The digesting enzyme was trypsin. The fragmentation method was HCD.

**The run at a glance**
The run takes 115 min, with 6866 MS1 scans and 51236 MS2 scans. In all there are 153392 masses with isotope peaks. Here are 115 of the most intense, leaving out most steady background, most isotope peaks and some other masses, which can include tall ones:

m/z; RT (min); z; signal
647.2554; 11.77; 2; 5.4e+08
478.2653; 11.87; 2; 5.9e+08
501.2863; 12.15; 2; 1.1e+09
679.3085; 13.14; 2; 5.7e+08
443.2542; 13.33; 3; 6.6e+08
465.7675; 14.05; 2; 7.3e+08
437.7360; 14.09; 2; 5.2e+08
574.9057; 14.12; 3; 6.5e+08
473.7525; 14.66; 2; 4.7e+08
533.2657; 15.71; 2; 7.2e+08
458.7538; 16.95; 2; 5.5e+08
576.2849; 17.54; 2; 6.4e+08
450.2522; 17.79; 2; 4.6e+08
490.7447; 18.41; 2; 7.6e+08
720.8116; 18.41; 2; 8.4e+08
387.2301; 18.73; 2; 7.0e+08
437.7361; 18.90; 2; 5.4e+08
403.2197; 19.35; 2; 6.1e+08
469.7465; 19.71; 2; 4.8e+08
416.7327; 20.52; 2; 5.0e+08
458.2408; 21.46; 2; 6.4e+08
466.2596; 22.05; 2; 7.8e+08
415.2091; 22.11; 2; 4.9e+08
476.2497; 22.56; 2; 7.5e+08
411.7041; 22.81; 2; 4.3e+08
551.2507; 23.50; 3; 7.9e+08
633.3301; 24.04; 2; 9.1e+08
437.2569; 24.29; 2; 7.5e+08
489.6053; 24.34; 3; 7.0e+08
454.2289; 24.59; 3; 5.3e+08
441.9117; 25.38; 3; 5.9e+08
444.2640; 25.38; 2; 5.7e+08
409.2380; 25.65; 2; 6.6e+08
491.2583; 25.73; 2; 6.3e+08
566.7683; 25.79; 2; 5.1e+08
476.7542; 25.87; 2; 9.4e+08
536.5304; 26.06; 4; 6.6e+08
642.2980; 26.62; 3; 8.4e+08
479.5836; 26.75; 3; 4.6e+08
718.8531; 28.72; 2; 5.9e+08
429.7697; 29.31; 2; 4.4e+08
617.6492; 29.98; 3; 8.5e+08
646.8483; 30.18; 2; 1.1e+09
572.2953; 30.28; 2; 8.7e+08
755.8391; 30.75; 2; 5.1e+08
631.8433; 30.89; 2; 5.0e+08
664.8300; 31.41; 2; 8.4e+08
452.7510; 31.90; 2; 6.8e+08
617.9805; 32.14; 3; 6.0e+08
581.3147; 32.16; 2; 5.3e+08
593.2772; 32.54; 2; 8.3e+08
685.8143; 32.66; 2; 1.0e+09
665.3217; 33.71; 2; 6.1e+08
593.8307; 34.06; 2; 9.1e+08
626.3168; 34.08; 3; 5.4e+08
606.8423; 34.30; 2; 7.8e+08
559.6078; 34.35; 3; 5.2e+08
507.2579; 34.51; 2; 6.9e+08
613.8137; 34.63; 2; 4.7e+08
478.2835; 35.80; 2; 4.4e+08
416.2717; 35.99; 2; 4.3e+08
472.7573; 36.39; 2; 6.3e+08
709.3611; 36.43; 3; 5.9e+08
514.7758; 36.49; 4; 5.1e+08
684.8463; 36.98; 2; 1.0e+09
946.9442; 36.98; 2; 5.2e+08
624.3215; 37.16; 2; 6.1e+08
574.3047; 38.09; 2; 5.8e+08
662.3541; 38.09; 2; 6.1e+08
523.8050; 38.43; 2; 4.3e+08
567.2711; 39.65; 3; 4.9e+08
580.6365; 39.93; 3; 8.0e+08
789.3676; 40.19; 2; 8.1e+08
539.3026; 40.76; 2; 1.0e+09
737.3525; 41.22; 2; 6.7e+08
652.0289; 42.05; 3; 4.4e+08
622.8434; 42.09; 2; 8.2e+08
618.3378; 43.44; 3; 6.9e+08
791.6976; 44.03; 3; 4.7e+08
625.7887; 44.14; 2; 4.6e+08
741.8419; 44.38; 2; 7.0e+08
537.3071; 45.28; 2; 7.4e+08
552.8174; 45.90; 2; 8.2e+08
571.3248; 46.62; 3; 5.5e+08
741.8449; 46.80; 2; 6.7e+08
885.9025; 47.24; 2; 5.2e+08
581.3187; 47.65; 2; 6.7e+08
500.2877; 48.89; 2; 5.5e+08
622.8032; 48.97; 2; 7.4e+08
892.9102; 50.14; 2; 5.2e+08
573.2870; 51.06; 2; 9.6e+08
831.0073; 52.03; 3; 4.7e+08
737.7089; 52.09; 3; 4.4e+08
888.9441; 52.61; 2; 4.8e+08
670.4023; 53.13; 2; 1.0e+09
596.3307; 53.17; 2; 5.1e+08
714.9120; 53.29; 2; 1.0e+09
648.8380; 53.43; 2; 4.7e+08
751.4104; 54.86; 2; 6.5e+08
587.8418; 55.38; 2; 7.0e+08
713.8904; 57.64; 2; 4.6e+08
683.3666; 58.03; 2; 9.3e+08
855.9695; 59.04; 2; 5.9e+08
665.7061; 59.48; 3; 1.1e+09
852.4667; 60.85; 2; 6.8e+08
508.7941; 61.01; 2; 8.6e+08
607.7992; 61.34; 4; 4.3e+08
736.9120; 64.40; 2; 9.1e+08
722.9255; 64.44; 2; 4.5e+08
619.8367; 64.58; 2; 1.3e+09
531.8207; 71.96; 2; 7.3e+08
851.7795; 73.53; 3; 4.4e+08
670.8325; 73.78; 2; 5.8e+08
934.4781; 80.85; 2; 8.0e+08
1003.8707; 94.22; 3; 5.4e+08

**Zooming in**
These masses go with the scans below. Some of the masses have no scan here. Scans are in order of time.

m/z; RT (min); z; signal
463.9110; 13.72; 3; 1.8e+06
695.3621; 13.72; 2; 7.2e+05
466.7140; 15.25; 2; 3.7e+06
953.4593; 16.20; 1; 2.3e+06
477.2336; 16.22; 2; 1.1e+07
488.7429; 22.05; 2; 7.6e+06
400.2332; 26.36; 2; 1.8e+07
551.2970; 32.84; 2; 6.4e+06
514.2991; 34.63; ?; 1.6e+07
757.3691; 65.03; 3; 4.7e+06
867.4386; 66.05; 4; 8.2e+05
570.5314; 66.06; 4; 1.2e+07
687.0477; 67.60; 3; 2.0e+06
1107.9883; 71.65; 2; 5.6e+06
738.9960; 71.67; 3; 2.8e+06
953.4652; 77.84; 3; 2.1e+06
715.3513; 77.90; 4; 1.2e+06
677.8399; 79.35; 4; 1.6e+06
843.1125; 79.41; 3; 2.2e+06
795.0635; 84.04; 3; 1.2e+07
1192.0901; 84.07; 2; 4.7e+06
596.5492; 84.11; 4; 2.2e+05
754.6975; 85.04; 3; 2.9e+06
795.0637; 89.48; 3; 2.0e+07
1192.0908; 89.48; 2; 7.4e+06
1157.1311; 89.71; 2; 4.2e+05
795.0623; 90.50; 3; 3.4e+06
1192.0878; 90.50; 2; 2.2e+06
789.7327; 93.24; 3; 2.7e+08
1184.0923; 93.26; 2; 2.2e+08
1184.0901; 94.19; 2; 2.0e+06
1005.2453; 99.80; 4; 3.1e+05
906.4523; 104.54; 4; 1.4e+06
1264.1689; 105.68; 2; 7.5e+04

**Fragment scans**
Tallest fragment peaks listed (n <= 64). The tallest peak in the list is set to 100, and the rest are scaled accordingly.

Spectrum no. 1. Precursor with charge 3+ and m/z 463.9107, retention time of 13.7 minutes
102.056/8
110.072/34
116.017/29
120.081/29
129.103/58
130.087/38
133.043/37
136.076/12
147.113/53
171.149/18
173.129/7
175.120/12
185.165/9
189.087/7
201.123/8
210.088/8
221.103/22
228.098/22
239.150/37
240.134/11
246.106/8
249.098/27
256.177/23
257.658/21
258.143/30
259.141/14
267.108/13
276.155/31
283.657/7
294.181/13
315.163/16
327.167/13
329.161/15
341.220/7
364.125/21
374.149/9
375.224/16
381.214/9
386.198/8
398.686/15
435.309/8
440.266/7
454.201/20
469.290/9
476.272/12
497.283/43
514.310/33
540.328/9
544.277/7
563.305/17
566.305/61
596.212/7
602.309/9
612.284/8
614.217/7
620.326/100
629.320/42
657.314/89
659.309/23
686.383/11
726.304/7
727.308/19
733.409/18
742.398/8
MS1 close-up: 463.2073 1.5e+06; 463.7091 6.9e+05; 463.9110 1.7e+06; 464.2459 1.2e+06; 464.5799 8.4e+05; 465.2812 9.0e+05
First choice: VRPSGC(+57.02)IGSTVEK
Posterior probability: 0.99
Peak assignments: 102.056 = immonium E, 129.103 = y1-H2O, 130.087 = y1-NH3, 133.043 = immonium C(cam), 147.113 = y1, 228.098 = int. GST-H2O, 239.150 = b2-NH3, 246.106 = int. GST, 256.177 = b2, 258.143 = y2-H2O, 276.155 = y2, 329.161 = b6++, 375.224 = y3, 440.266 = b4, 469.290 = a5, 476.272 = y4, 497.283 = b5, 563.305 = y5, 602.309 = y6-H2O, 620.326 = y6, 629.320 = a6, 657.314 = b6, 733.409 = y7

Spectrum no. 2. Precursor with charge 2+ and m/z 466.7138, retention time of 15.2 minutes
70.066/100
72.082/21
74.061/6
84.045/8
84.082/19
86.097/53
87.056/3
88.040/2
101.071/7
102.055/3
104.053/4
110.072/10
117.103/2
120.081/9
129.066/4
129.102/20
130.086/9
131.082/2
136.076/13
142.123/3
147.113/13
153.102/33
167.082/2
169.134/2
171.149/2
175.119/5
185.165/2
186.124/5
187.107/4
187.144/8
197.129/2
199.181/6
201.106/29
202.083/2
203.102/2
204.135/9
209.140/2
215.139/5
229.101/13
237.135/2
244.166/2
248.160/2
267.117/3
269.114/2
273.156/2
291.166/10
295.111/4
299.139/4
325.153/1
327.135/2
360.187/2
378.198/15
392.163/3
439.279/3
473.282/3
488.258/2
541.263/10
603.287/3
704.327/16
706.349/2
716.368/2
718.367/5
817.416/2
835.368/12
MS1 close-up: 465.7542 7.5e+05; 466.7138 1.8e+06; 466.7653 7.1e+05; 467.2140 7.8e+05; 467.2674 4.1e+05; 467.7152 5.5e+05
First choice: PMYYSSGK
Posterior probability: 0.99
Peak assignments: 70.066 = immonium P, 84.082 = immonium K-NH3, 104.053 = immonium M, 129.102 = y1-H2O, 130.086 = y1-NH3, 136.076 = immonium Y, 147.113 = y1, 186.124 = y2-H2O, 187.107 = y2-NH3, 201.106 = a2, 204.135 = y2, 229.101 = b2, 267.117 = int. MY-CO, 273.156 = y3-H2O, 291.166 = y3, 295.111 = int. MY, 299.139 = int. YY-CO, 327.135 = int. YY, 360.187 = y4-H2O, 378.198 = y4, 392.163 = b3, 541.263 = y5, 704.327 = y6, 835.368 = y7

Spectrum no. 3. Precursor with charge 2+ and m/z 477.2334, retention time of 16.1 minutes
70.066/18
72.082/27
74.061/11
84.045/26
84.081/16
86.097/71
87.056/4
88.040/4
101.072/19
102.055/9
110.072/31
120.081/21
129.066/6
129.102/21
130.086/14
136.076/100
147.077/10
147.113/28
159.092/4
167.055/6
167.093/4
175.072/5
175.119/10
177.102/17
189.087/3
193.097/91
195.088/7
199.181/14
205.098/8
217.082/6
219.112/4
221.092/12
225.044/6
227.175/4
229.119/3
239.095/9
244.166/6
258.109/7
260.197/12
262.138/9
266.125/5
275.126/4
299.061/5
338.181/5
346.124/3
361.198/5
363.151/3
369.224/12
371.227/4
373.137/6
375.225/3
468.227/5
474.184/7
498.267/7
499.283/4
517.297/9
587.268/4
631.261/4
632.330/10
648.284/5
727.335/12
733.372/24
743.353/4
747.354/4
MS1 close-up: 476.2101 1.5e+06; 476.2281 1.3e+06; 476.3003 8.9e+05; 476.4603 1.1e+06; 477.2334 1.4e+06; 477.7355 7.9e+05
First choice: GYTDEQLK
Posterior probability: 0.99
Peak assignments: 74.061 = immonium T, 84.045 = immonium E-H2O, 84.081 = immonium K-NH3, 86.097 = immonium L/I, 88.040 = immonium D, 101.072 = immonium Q, 102.055 = immonium E, 129.102 = y1-H2O, 130.086 = y1-NH3, 136.076 = immonium Y, 147.113 = y1, 189.087 = int. TD-CO, 193.097 = a2, 217.082 = int. TD, 221.092 = b2, 258.109 = int. EQ, 260.197 = y2, 346.124 = int. TDE, 371.227 = y3-NH3, 373.137 = int. DEQ, 468.227 = prec-H2O++, 474.184 = int. TDEQ, 499.283 = y4-H2O, 517.297 = y4, 632.330 = y5, 733.372 = y6

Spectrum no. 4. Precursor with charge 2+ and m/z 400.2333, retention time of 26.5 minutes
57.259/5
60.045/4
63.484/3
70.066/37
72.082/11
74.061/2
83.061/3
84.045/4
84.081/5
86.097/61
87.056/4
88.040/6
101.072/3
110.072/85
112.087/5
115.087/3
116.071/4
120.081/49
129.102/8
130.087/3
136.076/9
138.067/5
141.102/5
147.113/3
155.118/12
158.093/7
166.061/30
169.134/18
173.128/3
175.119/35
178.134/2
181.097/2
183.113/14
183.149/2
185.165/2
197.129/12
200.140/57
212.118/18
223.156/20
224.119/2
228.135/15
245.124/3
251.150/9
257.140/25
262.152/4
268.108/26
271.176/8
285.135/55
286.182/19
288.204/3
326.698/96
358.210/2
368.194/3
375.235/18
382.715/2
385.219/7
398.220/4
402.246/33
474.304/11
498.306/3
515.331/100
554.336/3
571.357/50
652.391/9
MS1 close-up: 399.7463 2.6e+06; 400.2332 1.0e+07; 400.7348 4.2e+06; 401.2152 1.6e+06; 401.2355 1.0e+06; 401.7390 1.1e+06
First choice: none found

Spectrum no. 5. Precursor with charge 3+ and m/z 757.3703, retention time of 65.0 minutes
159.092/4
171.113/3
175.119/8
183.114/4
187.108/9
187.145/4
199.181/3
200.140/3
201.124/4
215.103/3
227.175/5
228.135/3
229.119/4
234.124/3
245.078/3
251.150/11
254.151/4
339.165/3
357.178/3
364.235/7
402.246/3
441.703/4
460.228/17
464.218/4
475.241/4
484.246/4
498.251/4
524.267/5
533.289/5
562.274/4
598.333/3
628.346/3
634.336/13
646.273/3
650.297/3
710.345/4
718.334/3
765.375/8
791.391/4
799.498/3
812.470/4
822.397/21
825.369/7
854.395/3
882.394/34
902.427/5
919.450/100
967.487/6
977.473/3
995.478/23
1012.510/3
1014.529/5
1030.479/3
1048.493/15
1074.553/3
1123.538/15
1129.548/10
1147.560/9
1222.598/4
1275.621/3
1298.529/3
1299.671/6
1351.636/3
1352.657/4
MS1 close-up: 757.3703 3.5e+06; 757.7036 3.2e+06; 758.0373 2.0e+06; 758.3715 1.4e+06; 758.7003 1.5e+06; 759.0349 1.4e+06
First choice: LHLC(+57.02)WDGIQVEPGMTMQVR
Posterior probability: 0.99
Peak assignments: 159.092 = immonium W, 171.113 = int. GI, 175.119 = y1, 200.140 = int. QV-CO, 201.124 = int. VE-CO, 228.135 = int. QV, 229.119 = int. VE, 251.150 = b2, 339.165 = int. QVE-H2O, 357.178 = int. QVE, 364.235 = b3, 402.246 = y3, 441.703 = b7++, 460.228 = y8++, 524.267 = b4, 533.289 = y4, 562.274 = b9++, 634.336 = y5, 646.273 = int. PGMTMQ, 710.345 = b5, 765.375 = y6, 822.397 = y7, 825.369 = b6, 854.395 = a7, 882.394 = b7, 902.427 = y8-NH3, 919.450 = y8, 967.487 = a8, 977.473 = b8-H2O, 995.478 = b8, 1030.479 = y9-H2O, 1048.493 = y9, 1123.538 = b9, 1129.548 = y10-H2O, 1147.560 = y10, 1222.598 = b10, 1275.621 = y11, 1351.636 = b11

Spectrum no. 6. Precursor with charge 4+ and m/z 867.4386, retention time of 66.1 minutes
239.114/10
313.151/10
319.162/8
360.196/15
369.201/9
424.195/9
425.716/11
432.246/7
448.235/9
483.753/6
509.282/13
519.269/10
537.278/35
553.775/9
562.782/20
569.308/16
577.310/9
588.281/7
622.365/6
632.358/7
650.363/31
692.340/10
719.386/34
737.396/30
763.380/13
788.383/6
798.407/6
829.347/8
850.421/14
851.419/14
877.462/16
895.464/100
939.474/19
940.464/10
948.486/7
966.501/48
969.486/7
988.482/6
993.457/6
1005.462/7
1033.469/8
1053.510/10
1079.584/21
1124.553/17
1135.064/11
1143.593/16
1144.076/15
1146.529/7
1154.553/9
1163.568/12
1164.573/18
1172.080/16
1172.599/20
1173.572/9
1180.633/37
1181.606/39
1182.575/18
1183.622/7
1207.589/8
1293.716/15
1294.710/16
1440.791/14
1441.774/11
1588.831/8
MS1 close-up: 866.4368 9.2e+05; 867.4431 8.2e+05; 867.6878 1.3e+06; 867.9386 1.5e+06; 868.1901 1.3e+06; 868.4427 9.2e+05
First choice: HTGAGILSMANAGPNTNGSQFFITLAPTQHLDGK
Posterior probability: 0.99
Peak assignments: 239.114 = b2, 313.151 = int. PNT, 319.162 = y3, 360.196 = b8-H2O++, 369.201 = b8++, 424.195 = b5, 425.716 = b9-H2O++, 432.246 = y4, 448.235 = y8++, 483.753 = y9++, 509.282 = a6, 519.269 = b6-H2O, 537.278 = b6, 553.775 = b12-H2O++, 562.782 = b12++, 569.308 = y5, 577.310 = int. PTQHL, 622.365 = a7, 632.358 = b7-H2O, 650.363 = b7, 692.340 = int. PTQHLD, 719.386 = b8-H2O, 737.396 = b8, 798.407 = y7, 850.421 = b9-H2O, 851.419 = b9-H2O iso1, 877.462 = y8-H2O, 895.464 = y8, 939.474 = b10, 948.486 = y9-H2O, 966.501 = y9, 1005.462 = b21-NH3++, 1053.510 = b11, 1079.584 = y10, 1124.553 = b12, 1163.568 = b13-H2O, 1172.080 = y22++, 1180.633 = y11, 1293.716 = y12, 1294.710 = y12 iso1, 1440.791 = y13

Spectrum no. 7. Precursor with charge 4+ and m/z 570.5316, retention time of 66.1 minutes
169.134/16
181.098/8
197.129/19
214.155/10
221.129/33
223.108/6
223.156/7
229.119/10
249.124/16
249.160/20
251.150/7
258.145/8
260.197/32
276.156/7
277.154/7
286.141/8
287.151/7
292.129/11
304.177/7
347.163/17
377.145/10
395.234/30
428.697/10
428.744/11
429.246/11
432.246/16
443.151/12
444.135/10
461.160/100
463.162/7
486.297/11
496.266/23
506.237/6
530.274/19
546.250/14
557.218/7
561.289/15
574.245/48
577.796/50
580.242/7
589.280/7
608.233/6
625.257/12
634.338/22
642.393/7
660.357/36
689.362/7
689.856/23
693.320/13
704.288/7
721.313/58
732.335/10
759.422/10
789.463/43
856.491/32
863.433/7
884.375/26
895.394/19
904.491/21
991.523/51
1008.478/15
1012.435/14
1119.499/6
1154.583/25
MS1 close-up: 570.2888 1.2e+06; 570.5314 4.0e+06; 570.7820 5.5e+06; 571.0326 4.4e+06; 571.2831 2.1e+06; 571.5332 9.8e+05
First choice: C(+57.02)YHIFYQIYSDFRPELK
Posterior probability: 0.99
Peak assignments: 223.156 = int. HI-CO, 249.160 = int. IY-CO, 251.150 = int. HI, 260.197 = y2, 277.154 = int. IY, 292.129 = int. YQ, 304.177 = int. FR, 395.234 = y6++, 443.151 = b3-H2O, 461.160 = b3, 486.297 = y4, 496.266 = y8++, 506.237 = int. SDFR, 530.274 = int. FRPE, 546.250 = a4, 574.245 = b4, 577.796 = y9++, 634.338 = y10++, 642.393 = y5, 689.362 = y11-H2O++, 689.856 = y11-NH3++, 693.320 = a5, 721.313 = b5, 789.463 = y6, 884.375 = b6, 904.491 = y7, 991.523 = y8, 1012.435 = b7, 1154.583 = y9
Likely interfering peptide: TFFDNIDPVVEGVEK, charge 3, m/z 570.29; its peaks: 249.124 = b2, 276.156 = y2, 432.246 = y4, 561.289 = y5, 660.357 = y6, 759.422 = y7

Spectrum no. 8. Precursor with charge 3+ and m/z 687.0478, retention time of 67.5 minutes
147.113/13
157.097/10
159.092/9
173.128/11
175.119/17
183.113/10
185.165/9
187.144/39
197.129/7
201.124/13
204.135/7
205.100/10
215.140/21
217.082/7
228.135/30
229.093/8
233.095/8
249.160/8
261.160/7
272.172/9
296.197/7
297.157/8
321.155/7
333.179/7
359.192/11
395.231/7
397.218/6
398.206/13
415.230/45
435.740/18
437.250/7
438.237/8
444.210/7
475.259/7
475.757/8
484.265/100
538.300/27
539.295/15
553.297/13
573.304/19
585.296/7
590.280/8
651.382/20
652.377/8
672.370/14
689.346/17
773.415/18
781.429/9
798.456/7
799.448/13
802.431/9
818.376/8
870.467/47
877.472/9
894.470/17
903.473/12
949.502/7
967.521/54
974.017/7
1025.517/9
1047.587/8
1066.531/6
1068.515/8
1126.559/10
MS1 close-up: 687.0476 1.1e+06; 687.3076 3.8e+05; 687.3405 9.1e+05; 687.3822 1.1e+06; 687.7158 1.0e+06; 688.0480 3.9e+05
First choice: TILNGGIFLYPPTVSAPNGK
Posterior probability: 0.90
Peak assignments: 147.113 = y1, 173.128 = int. TV-CO, 183.113 = int. TV-H2O, 187.144 = a2, 197.129 = b2-H2O, 201.124 = int. TV, 204.135 = y2, 215.140 = b2, 228.135 = int. LN, 229.093 = int. NGG, 261.160 = int. IF, 359.192 = int. TVSA, 395.231 = int. PPTV, 397.218 = y4-H2O, 398.206 = y4-NH3, 415.230 = y4, 435.740 = y9++, 475.259 = y10-H2O++, 475.757 = y10-NH3++, 484.265 = y10++, 538.300 = b6-H2O, 553.297 = int. PPTVSA, 573.304 = y6, 651.382 = b7-H2O, 652.377 = b7-NH3, 672.370 = y7, 773.415 = y8, 798.456 = b8-H2O, 799.448 = b8-NH3, 870.467 = y9, 949.502 = y10-H2O, 967.521 = y10

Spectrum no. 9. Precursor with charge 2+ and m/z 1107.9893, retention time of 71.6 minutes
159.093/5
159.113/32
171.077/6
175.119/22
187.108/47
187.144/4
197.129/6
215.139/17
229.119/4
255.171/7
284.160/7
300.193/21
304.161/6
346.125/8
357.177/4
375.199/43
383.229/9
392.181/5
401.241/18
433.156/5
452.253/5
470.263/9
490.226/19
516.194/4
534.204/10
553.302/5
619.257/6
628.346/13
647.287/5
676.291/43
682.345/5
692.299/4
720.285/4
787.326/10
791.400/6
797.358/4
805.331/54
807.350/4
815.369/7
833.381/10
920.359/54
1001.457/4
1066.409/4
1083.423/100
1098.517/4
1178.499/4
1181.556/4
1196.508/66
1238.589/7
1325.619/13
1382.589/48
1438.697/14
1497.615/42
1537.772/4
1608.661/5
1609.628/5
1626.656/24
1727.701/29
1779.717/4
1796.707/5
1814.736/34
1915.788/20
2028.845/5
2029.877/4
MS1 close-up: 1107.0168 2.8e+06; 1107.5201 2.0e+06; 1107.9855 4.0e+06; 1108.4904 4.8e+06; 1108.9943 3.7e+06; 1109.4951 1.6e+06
First choice: SVLTSTEDWLYDEGEDAER
Posterior probability: 0.99
Peak assignments: 159.093 = immonium W, 159.113 = a2, 175.119 = y1, 187.108 = b2, 187.144 = int. LT-CO, 197.129 = int. LT-H2O, 215.139 = int. LT, 300.193 = b3, 304.161 = y2, 346.125 = int. TED, 375.199 = y3, 383.229 = b4-H2O, 401.241 = b4, 433.156 = int. STED, 470.263 = b5-H2O, 490.226 = y4, 676.291 = y6, 787.326 = y7-H2O, 805.331 = y7, 920.359 = y8, 1001.457 = b9-H2O, 1083.423 = y9, 1178.499 = y10-H2O, 1196.508 = y10, 1382.589 = y11, 1497.615 = y12, 1609.628 = y13-NH3, 1626.656 = y13, 1727.701 = y14, 1814.736 = y15, 1915.788 = y16
Likely interfering peptide: DLYANTVLSGGTTMYPGIADR, charge 2, m/z 1108.05; its peaks: 229.119 = b2, 392.181 = b3, 628.346 = y6, 791.400 = y7, 1181.556 = y11, 1238.589 = y12, 1325.619 = y13, 1438.697 = y14, 1537.772 = y15

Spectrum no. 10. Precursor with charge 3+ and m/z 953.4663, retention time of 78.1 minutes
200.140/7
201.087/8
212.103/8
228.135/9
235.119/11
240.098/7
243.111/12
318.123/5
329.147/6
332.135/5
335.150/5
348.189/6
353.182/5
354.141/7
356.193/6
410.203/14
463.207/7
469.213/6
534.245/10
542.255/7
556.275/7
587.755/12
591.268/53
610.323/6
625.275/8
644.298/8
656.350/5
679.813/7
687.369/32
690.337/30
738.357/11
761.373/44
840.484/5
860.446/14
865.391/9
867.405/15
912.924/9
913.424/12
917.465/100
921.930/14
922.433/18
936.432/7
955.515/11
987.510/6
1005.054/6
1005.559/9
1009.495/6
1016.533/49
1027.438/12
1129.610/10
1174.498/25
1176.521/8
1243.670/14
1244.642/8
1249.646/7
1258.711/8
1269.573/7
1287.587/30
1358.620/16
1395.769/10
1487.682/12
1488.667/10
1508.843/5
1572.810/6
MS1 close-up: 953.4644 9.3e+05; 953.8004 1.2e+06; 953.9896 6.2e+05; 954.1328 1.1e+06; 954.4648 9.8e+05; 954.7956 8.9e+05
First choice: HPDQFIEC(+57.02)FIAEQNLVGVAVGAQC(+57.02)R
Posterior probability: 0.99
Peak assignments: 200.140 = int. NL-CO, 201.087 = int. AE, 228.135 = int. NL, 235.119 = b2, 243.111 = int. QN, 318.123 = y2-NH3, 329.147 = int. AEQ, 332.135 = b3-H2O, 335.150 = y2, 356.193 = int. QNL, 463.207 = y3, 534.245 = y4, 587.755 = b9++, 591.268 = y5, 625.275 = b5, 644.298 = b10++, 679.813 = b11++, 690.337 = y6, 738.357 = b6, 761.373 = y7, 860.446 = y8, 865.391 = b14++, 867.405 = b7, 912.924 = b15-H2O++, 913.424 = b15-NH3++, 917.465 = y9, 921.930 = b15++, 922.433 = b15++ iso1, 1016.533 = y10, 1027.438 = b8, 1129.610 = y11, 1174.498 = b9, 1243.670 = y12, 1269.573 = b10-H2O, 1287.587 = b10, 1358.620 = b11, 1487.682 = b12

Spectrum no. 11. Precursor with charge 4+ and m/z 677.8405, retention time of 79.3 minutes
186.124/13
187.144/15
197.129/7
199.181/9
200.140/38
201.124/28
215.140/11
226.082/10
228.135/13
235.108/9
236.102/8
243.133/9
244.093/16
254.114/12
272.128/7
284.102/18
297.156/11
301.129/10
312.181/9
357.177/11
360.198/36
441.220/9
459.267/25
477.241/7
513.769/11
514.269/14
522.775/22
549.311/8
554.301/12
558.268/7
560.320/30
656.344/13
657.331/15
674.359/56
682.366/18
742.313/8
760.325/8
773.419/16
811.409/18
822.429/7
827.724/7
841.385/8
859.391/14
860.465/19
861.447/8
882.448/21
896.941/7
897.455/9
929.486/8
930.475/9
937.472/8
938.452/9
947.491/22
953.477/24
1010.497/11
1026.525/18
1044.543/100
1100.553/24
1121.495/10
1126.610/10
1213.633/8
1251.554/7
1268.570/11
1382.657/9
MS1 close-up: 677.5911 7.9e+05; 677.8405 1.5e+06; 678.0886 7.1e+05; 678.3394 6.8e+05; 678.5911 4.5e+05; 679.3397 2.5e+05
First choice: NLSDVYSHPYATFLFAAEQIEHR
Posterior probability: 0.90
Peak assignments: 200.140 = a2, 228.135 = b2, 297.156 = b3-H2O, 312.181 = y2, 441.220 = y3, 477.241 = y8++, 554.301 = y4, 682.366 = y5, 811.409 = y6, 827.724 = y21+++, 882.448 = y7, 896.941 = y15++, 953.477 = y8, 1100.553 = y9, 1213.633 = y10
Likely interfering peptide: WNSAVDSVFTTIENVPSSVNTVANR, charge 4, m/z 677.59; its peaks: 301.129 = b2, 360.198 = y3, 459.267 = y4, 558.268 = b5, 674.359 = y6, 760.325 = b7, 859.391 = b8, 860.465 = y8, 947.491 = y9, 1044.543 = y10

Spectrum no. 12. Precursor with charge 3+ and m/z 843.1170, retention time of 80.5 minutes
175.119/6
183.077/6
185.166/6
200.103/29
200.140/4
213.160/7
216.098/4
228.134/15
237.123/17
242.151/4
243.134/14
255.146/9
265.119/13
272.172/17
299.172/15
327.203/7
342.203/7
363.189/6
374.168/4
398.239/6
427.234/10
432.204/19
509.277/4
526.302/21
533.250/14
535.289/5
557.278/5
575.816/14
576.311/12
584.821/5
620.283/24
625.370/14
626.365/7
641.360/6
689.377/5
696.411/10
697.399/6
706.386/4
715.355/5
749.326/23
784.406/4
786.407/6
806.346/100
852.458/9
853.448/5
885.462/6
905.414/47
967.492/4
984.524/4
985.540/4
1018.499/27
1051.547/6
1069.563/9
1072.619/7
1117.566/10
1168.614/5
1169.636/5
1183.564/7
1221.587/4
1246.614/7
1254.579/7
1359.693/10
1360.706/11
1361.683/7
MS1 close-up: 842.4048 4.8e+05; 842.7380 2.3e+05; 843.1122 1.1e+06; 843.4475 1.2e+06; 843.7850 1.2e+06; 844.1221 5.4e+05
First choice: AQVQVVAGTNTVLEVLVGESTC(+57.02)PR
Posterior probability: 0.99
Peak assignments: 175.119 = y1, 183.077 = b2-NH3, 185.166 = int. VL-CO, 200.103 = b2, 200.140 = int. QV-CO, 213.160 = int. VL, 216.098 = int. TN, 228.134 = int. QV, 243.134 = int. LE, 255.146 = y2-NH3, 272.172 = y2, 299.172 = b3, 327.203 = int. VQV, 342.203 = int. VLE, 374.168 = int. GTNT, 398.239 = int. QVVA, 427.234 = b4, 432.204 = y3, 509.277 = b5-NH3, 526.302 = b5, 533.250 = y4, 620.283 = y5, 625.370 = b6, 696.411 = b7, 749.326 = y6, 806.346 = y7, 905.414 = y8, 1018.499 = y9, 1051.547 = b11-H2O, 1069.563 = b11, 1117.566 = y10, 1246.614 = y11, 1359.693 = y12, 1360.706 = y12 iso1

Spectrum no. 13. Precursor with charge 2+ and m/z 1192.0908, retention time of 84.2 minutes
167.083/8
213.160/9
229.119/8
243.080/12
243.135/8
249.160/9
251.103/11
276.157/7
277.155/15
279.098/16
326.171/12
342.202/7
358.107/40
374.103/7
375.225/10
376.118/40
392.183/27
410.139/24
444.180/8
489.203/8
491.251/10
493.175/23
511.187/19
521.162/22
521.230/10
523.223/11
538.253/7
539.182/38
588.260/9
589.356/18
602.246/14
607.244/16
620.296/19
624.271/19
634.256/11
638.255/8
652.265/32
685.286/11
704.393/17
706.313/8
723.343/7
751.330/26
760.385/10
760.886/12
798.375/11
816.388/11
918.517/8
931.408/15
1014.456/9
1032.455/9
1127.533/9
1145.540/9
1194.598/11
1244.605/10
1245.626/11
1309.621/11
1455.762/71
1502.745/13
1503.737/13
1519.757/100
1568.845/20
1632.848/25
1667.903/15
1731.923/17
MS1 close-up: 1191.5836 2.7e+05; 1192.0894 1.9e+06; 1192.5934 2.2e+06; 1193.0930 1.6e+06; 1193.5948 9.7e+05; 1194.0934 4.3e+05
First choice: EMDYIVLPIDM(+15.99)ETIDTLVEK
Posterior probability: 0.99
Peak assignments: 213.160 = int. IV, 229.119 = int. ID, 243.080 = b2-H2O, 249.160 = int. YI-CO, 251.103 = int. DY-CO, 276.157 = y2, 277.155 = int. YI, 279.098 = int. DY, 326.171 = int. PID, 342.202 = int. LVE, 358.107 = b3-H2O, 375.225 = y3, 376.118 = b3, 392.183 = int. DYI, 410.139 = int. MDY, 491.251 = int. DYIV, 511.187 = a4, 523.223 = int. MDYI, 539.182 = b4, 589.356 = y5, 624.271 = a5, 634.256 = b5-H2O, 652.265 = b5, 704.393 = y6, 723.343 = a6, 751.330 = b6, 760.385 = y13++, 760.886 = y13++ iso1, 918.517 = y8, 1194.598 = y10, 1245.626 = y11-CH4SO, 1309.621 = y11, 1455.762 = y13-CH4SO, 1502.745 = y13-NH3, 1503.737 = y13-NH3 iso1, 1519.757 = y13, 1568.845 = y14-CH4SO, 1632.848 = y14, 1731.923 = y15

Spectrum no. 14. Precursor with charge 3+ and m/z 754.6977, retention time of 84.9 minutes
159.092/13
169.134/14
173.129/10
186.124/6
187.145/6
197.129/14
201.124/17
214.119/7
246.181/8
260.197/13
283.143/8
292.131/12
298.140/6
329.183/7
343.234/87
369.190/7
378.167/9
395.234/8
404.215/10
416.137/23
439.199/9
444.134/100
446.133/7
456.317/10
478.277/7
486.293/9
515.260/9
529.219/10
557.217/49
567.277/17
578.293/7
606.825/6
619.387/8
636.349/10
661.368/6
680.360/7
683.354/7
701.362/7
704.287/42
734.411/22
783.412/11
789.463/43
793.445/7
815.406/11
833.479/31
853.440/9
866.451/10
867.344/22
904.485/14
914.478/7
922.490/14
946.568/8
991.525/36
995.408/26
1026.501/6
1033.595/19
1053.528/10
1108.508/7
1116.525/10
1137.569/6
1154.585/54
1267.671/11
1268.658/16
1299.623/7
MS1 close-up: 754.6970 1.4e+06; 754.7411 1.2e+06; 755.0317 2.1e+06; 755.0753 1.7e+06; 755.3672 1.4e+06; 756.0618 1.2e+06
Against scan 7, the neutral mass is about 17.03 Da lighter. The peaks in common include that scan's y2, y4, y6, y6++, y7, y8 and y9. Shifted by that mass: that scan's b3 to 444.134, b4 to 557.217, b5 to 704.287, b6 to 867.344, b7 to 995.408.
First choice: C(+39.99)YHIFYQIYSDFRPELK
Posterior probability: 0.70
Other candidates: none of these [0.30]
Peak assignments: 260.197 = y2, 292.131 = int. YQ, 395.234 = y6++, 416.137 = a3, 439.199 = int. FYQ, 444.134 = b3, 486.293 = y4, 529.219 = a4, 557.217 = b4, 704.287 = b5, 789.463 = y6, 853.440 = y13++, 867.344 = b6, 904.485 = y7, 991.525 = y8, 995.408 = b7, 1137.569 = y9-NH3, 1154.585 = y9, 1267.671 = y10

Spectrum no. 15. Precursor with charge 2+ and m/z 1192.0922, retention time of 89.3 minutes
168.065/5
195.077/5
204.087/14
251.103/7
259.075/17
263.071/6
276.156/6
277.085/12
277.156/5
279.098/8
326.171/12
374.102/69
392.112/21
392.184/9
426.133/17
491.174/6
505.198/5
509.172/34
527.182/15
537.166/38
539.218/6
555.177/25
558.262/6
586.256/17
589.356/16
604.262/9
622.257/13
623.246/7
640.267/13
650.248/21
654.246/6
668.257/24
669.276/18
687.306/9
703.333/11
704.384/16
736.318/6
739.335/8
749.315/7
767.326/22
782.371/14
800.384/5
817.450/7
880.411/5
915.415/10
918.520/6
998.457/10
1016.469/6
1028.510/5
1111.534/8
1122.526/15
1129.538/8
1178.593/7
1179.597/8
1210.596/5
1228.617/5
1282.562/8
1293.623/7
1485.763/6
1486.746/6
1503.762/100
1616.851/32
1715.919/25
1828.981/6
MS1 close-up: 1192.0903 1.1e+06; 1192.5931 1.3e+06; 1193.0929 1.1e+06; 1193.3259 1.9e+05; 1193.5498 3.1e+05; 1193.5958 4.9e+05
Same precursor as scan 13, but 5 min later. A modification may sit on another residue here, which would move the fragments between the two sites. Shared peaks include that scan's y2, y5, y6 and y8.
First choice: EM(+15.99)DYIVLPIDMETIDTLVEK
Posterior probability: 0.99
Peak assignments: 251.103 = int. DY-CO, 259.075 = b2-H2O, 263.071 = int. M(+15.99)D, 276.156 = y2, 277.085 = b2, 277.156 = int. YI, 279.098 = int. DY, 326.171 = int. PID, 374.102 = b3-H2O, 392.112 = b3, 392.184 = int. DYI, 426.133 = int. M(+15.99)DY, 491.174 = b4-CH4SO, 527.182 = a4, 537.166 = b4-H2O, 539.218 = int. M(+15.99)DYI, 555.177 = b4, 586.256 = int. PIDME, 589.356 = y5, 604.262 = b5-CH4SO, 640.267 = a5, 650.248 = b5-H2O, 668.257 = b5, 687.306 = int. PIDMET, 703.333 = b6-CH4SO, 704.384 = y6, 739.335 = a6, 749.315 = b6-H2O, 767.326 = b6, 880.411 = b7, 918.520 = y8, 1178.593 = y10, 1179.597 = y10 iso1, 1293.623 = y11, 1485.763 = y13-H2O, 1486.746 = y13-NH3, 1503.762 = y13, 1616.851 = y14, 1715.919 = y15, 1828.981 = y16

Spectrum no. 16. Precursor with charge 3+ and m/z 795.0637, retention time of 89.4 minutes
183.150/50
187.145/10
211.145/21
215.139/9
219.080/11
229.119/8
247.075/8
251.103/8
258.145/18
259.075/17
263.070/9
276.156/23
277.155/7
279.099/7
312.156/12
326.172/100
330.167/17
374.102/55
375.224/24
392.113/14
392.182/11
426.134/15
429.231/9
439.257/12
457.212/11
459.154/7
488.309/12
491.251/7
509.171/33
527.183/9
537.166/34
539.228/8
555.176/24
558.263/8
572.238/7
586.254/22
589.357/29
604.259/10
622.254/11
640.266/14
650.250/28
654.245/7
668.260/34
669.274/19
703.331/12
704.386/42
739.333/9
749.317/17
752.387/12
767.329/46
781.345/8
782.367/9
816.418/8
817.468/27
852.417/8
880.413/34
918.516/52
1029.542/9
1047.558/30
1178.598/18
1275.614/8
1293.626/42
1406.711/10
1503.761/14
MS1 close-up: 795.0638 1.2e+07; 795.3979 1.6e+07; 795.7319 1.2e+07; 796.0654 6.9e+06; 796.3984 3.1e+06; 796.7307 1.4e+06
The same neutral mass as scan 15, at another charge and at about the same time. Recurring here: that scan's b7, y2, y5, y6, y8, y10, y11 and y13.
First choice: EM(+15.99)DYIVLPIDMETIDTLVEK
Posterior probability: 0.99
Peak assignments: 183.150 = int. LP-CO, 187.145 = int. TI-CO, 211.145 = int. LP, 215.139 = int. TI, 219.080 = int. DM-CO, 229.119 = int. ID, 247.075 = int. DM, 251.103 = int. DY-CO, 258.145 = y2-H2O, 259.075 = b2-H2O, 263.070 = int. M(+15.99)D, 276.156 = y2, 277.155 = int. YI, 279.099 = int. DY, 312.156 = int. TID-H2O, 326.172 = int. PID, 330.167 = int. TID, 374.102 = b3-H2O, 375.224 = y3, 392.113 = b3, 392.182 = int. DYI, 426.134 = int. M(+15.99)DY, 439.257 = int. LPID, 457.212 = int. PIDM, 488.309 = y4, 491.251 = int. DYIV, 527.183 = a4, 537.166 = b4-H2O, 555.176 = b4, 586.254 = int. PIDME, 589.357 = y5, 604.259 = b5-CH4SO, 640.266 = a5, 650.250 = b5-H2O, 668.260 = b5, 703.331 = b6-CH4SO, 704.386 = y6, 739.333 = a6, 749.317 = b6-H2O, 752.387 = y13++, 767.329 = b6, 816.418 = b7-CH4SO, 817.468 = y7, 852.417 = a7, 880.413 = b7, 918.516 = y8, 1029.542 = y9-H2O, 1047.558 = y9, 1178.598 = y10, 1275.614 = y11-H2O, 1293.626 = y11, 1406.711 = y12, 1503.761 = y13

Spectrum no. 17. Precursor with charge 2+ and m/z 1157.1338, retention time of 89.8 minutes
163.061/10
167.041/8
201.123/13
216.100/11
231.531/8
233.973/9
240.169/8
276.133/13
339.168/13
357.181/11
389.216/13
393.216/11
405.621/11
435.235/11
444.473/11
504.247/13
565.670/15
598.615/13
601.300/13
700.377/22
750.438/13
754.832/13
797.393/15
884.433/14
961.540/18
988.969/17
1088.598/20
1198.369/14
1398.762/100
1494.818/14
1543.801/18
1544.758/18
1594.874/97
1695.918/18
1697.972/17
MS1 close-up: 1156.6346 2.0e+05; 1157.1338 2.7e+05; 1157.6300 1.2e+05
First choice: EVAGFLTPVPGGVGPMTVAMLIR isolated at M+1
Posterior probability: 0.90
Peak assignments: 201.123 = a2, 276.133 = int. AGF, 339.168 = b4-H2O, 357.181 = b4, 389.216 = int. AGFL, 504.247 = b5, 700.377 = b7-H2O, 1088.598 = y10, 1398.762 = y14, 1594.874 = y16, 1695.918 = y17

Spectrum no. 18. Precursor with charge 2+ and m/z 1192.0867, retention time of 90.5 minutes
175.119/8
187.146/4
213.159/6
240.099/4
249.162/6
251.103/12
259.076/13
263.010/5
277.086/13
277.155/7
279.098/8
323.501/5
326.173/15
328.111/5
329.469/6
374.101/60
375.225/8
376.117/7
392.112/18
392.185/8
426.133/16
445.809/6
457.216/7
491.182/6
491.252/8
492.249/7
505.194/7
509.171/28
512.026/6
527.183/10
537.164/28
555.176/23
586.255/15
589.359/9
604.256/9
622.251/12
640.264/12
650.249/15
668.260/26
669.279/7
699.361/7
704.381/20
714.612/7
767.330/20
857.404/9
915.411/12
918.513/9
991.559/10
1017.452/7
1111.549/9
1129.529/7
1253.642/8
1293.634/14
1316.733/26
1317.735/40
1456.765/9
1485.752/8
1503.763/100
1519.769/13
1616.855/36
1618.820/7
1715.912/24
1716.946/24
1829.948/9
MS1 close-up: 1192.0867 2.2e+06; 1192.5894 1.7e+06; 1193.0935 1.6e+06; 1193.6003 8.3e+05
The same precursor as scan 13, but 6 min later. A modification may sit on another residue here, which would move the fragments between the two sites. The peaks in common include that scan's y3, y5, y6 and y8.
First choice: EM(+15.99)DYIVLPIDMETIDTLVEK
Posterior probability: 0.99
Peak assignments: 213.159 = int. IV, 249.162 = int. YI-CO, 251.103 = int. DY-CO, 259.076 = b2-H2O, 277.086 = b2, 277.155 = int. YI, 279.098 = int. DY, 326.173 = int. PID, 374.101 = b3-H2O, 375.225 = y3, 376.117 = int. DME, 392.112 = b3, 426.133 = int. M(+15.99)DY, 491.252 = int. DYIV, 527.183 = a4, 537.164 = b4-H2O, 555.176 = b4, 586.255 = int. PIDME, 589.359 = y5, 640.264 = a5, 650.249 = b5-H2O, 668.260 = b5, 704.381 = y6, 767.330 = b6, 918.513 = y8, 1293.634 = y11, 1485.752 = y13-H2O, 1503.763 = y13, 1616.855 = y14, 1715.912 = y15

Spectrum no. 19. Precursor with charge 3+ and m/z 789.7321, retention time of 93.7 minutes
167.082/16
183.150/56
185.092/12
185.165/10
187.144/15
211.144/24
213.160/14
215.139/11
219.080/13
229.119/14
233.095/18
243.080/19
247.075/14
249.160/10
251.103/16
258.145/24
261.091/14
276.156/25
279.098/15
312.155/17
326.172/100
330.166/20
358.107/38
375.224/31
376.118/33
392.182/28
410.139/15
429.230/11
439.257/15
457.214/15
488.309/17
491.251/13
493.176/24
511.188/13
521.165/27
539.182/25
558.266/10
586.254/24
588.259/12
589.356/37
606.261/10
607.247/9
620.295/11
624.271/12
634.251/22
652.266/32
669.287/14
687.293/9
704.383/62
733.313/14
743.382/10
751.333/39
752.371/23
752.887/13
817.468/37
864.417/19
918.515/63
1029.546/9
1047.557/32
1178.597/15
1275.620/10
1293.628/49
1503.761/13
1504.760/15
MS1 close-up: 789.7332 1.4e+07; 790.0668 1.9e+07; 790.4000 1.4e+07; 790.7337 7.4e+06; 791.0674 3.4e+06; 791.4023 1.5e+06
Against scan 18, the neutral mass is about 15.98 Da lighter. Recurring here: scan 18's y3, y5, y6, y8, y11 and y13. Moved by the same mass: scan 18's b3 to 376.118, b4 to 539.182, b5 to 652.266, b6 to 751.333.
First choice: EMDYIVLPIDMETIDTLVEK
Posterior probability: 0.99
Peak assignments: 183.150 = int. LP-CO, 185.165 = int. IV-CO, 187.144 = int. TI-CO, 211.144 = int. LP, 213.160 = int. IV, 215.139 = int. TI, 219.080 = int. MD-CO, 229.119 = int. ID, 233.095 = a2, 243.080 = b2-H2O, 247.075 = int. MD, 251.103 = int. DY-CO, 258.145 = y2-H2O, 261.091 = b2, 276.156 = y2, 279.098 = int. DY, 312.155 = int. TID-H2O, 326.172 = int. PID, 330.166 = int. TID, 358.107 = b3-H2O, 375.224 = y3, 376.118 = b3, 392.182 = int. DYI, 410.139 = int. MDY, 439.257 = int. LPID, 457.214 = int. PIDM, 488.309 = y4, 491.251 = int. DYIV, 511.188 = a4, 521.165 = b4-H2O, 539.182 = b4, 586.254 = int. PIDME, 589.356 = y5, 624.271 = a5, 634.251 = b5-H2O, 652.266 = b5, 704.383 = y6, 743.382 = y13-H2O++, 751.333 = b6, 817.468 = y7, 864.417 = b7, 918.515 = y8, 1029.546 = y9-H2O, 1047.557 = y9, 1178.597 = y10, 1275.620 = y11-H2O, 1293.628 = y11, 1503.761 = y13, 1504.760 = y13 iso1

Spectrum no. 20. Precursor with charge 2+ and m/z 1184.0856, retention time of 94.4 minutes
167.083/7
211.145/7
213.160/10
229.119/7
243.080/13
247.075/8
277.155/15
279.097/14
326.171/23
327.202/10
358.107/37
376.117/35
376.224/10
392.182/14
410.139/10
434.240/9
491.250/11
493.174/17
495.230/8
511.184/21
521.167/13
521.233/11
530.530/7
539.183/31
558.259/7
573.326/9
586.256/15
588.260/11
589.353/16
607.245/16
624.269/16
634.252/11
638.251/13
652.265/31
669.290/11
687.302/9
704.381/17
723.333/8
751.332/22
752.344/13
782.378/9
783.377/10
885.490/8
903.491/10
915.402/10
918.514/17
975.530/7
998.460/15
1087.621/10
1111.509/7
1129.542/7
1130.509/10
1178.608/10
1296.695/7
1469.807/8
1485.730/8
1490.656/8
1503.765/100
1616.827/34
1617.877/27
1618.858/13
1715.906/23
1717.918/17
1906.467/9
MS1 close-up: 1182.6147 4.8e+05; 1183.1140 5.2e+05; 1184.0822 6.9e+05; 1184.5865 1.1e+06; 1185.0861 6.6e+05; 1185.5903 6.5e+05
Same neutral mass as scan 19, at another charge. Recurring here: that scan's b4, b5, b6, y5, y6, y8, y10 and y13.
First choice: EMDYIVLPIDMETIDTLVEK
Posterior probability: 0.90
Peak assignments: 211.145 = int. LP, 213.160 = int. IV, 229.119 = int. ID, 243.080 = b2-H2O, 247.075 = int. MD, 277.155 = int. YI, 279.097 = int. DY, 326.171 = int. PID, 358.107 = b3-H2O, 376.117 = b3, 376.224 = int. YIV, 392.182 = int. DYI, 410.139 = int. MDY, 491.250 = int. DYIV, 511.184 = a4, 521.167 = b4-H2O, 539.183 = b4, 586.256 = int. PIDME, 589.353 = y5, 624.269 = a5, 634.252 = b5-H2O, 652.265 = b5, 687.302 = int. PIDMET, 704.381 = y6, 723.333 = a6, 751.332 = b6, 918.514 = y8, 1178.608 = y10, 1485.730 = y13-H2O, 1503.765 = y13, 1616.827 = y14, 1715.906 = y15

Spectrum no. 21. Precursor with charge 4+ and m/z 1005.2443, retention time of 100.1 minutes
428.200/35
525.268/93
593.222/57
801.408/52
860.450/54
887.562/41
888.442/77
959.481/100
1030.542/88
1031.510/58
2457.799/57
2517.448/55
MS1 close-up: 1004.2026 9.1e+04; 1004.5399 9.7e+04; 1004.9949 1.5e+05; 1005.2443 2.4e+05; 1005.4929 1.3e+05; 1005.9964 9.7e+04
First choice: DDFNTLAAQNPGFQVWVTGHSLGGAMASLAASYITYNK isolated at M+2
Posterior probability: 0.55
Other candidates: none of these [0.45]
Peak assignments: 525.268 = y4, 593.222 = b5, 801.408 = y6, 888.442 = y7, 959.481 = y8

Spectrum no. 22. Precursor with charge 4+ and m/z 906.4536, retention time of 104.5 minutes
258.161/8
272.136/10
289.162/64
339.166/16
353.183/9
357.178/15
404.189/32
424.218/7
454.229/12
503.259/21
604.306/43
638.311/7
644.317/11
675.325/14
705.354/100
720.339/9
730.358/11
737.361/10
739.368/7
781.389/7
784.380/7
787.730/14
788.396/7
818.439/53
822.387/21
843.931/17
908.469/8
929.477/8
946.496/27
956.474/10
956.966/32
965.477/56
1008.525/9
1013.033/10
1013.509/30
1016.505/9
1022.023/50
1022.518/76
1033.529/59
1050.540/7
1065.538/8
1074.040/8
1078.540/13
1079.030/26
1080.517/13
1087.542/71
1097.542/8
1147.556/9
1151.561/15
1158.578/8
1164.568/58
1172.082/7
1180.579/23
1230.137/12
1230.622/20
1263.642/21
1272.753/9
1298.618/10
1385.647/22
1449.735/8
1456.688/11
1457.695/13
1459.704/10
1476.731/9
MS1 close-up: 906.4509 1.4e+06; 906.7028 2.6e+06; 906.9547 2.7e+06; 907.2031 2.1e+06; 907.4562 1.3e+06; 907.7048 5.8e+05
First choice: QDLHSGVFGGVIHEPLQDLMWVMSQLTTVDNR
Posterior probability: 0.99
Peak assignments: 272.136 = y2-NH3, 289.162 = y2, 339.166 = b3-H2O, 353.183 = y6++, 357.178 = b3, 404.189 = y3, 454.229 = int. PLQD, 503.259 = y4, 604.306 = y5, 705.354 = y6, 720.339 = b7-NH3, 730.358 = b14-NH3++, 737.361 = b7, 818.439 = y7, 843.931 = b16++, 929.477 = y8-NH3, 946.496 = y8, 956.474 = b18-H2O++, 956.966 = b18-NH3++, 965.477 = b18++, 1013.509 = b19-NH3++, 1016.505 = y9-NH3, 1022.023 = b19++, 1022.518 = b19++ iso1, 1033.529 = y9, 1065.538 = y18-NH3++, 1074.040 = y18++, 1078.540 = b20-H2O++, 1079.030 = b20-NH3++, 1080.517 = b11-NH3, 1087.542 = b20++, 1097.542 = b11, 1147.556 = y10-NH3, 1164.568 = y10, 1172.082 = b21-NH3++, 1180.579 = b21++, 1263.642 = y11, 1449.735 = y12, 1476.731 = b14

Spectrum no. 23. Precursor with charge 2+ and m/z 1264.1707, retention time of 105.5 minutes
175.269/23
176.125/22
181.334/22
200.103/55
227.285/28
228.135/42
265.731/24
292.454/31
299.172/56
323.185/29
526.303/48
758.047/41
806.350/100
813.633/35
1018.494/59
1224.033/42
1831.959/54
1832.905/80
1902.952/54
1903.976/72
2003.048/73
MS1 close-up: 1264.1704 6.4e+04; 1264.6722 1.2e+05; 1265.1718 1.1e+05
The same neutral mass as scan 12, at another charge, but 25 min later. Shared peaks include that scan's b2, b3, b5, y7 and y9.
First choice: AQVQVVAGTNTVLEVLVGESTC(+57.02)PR
Posterior probability: 0.90
Peak assignments: 200.103 = b2, 228.135 = int. VAG, 299.172 = b3, 526.303 = b5, 806.350 = y7, 1018.494 = y9, 1902.952 = y18

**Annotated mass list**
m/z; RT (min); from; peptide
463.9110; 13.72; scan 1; VRPSGC(+57.02)IGSTVEK
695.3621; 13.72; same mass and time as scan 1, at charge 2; VRPSGC(+57.02)IGSTVEK
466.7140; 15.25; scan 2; PMYYSSGK
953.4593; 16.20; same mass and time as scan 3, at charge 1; GYTDEQLK
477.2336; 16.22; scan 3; GYTDEQLK
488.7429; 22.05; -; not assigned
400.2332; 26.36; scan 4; not assigned
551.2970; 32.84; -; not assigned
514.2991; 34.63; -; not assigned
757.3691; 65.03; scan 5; LHLC(+57.02)WDGIQVEPGMTMQVR
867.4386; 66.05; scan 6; HTGAGILSMANAGPNTNGSQFFITLAPTQHLDGK
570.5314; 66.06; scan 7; C(+57.02)YHIFYQIYSDFRPELK
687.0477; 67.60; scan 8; TILNGGIFLYPPTVSAPNGK
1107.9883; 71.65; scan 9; SVLTSTEDWLYDEGEDAER
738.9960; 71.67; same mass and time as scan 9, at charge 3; SVLTSTEDWLYDEGEDAER
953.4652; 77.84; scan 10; HPDQFIEC(+57.02)FIAEQNLVGVAVGAQC(+57.02)R
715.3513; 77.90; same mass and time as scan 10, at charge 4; HPDQFIEC(+57.02)FIAEQNLVGVAVGAQC(+57.02)R
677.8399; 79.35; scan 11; NLSDVYSHPYATFLFAAEQIEHR
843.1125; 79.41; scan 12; AQVQVVAGTNTVLEVLVGESTC(+57.02)PR
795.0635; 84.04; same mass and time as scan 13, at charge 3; EMDYIVLPIDM(+15.99)ETIDTLVEK
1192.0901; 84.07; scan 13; EMDYIVLPIDM(+15.99)ETIDTLVEK
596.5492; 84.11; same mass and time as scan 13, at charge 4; EMDYIVLPIDM(+15.99)ETIDTLVEK
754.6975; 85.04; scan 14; C(+39.99)YHIFYQIYSDFRPELK (uncertain)
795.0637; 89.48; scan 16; EM(+15.99)DYIVLPIDMETIDTLVEK
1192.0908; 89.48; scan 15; EM(+15.99)DYIVLPIDMETIDTLVEK
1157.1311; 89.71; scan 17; EVAGFLTPVPGGVGPMTVAMLIR isolated at M+1
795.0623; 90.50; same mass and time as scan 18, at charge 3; EM(+15.99)DYIVLPIDMETIDTLVEK
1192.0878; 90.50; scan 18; EM(+15.99)DYIVLPIDMETIDTLVEK
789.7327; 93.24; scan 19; EMDYIVLPIDMETIDTLVEK
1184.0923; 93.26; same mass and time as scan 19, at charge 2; EMDYIVLPIDMETIDTLVEK
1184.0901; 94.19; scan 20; EMDYIVLPIDMETIDTLVEK
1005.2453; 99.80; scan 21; DDFNTLAAQNPGFQVWVTGHSLGGAMASLAASYITYNK isolated at M+2 (uncertain)
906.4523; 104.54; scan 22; QDLHSGVFGGVIHEPLQDLMWVMSQLTTVDNR
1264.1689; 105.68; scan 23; AQVQVVAGTNTVLEVLVGESTC(+57.02)PR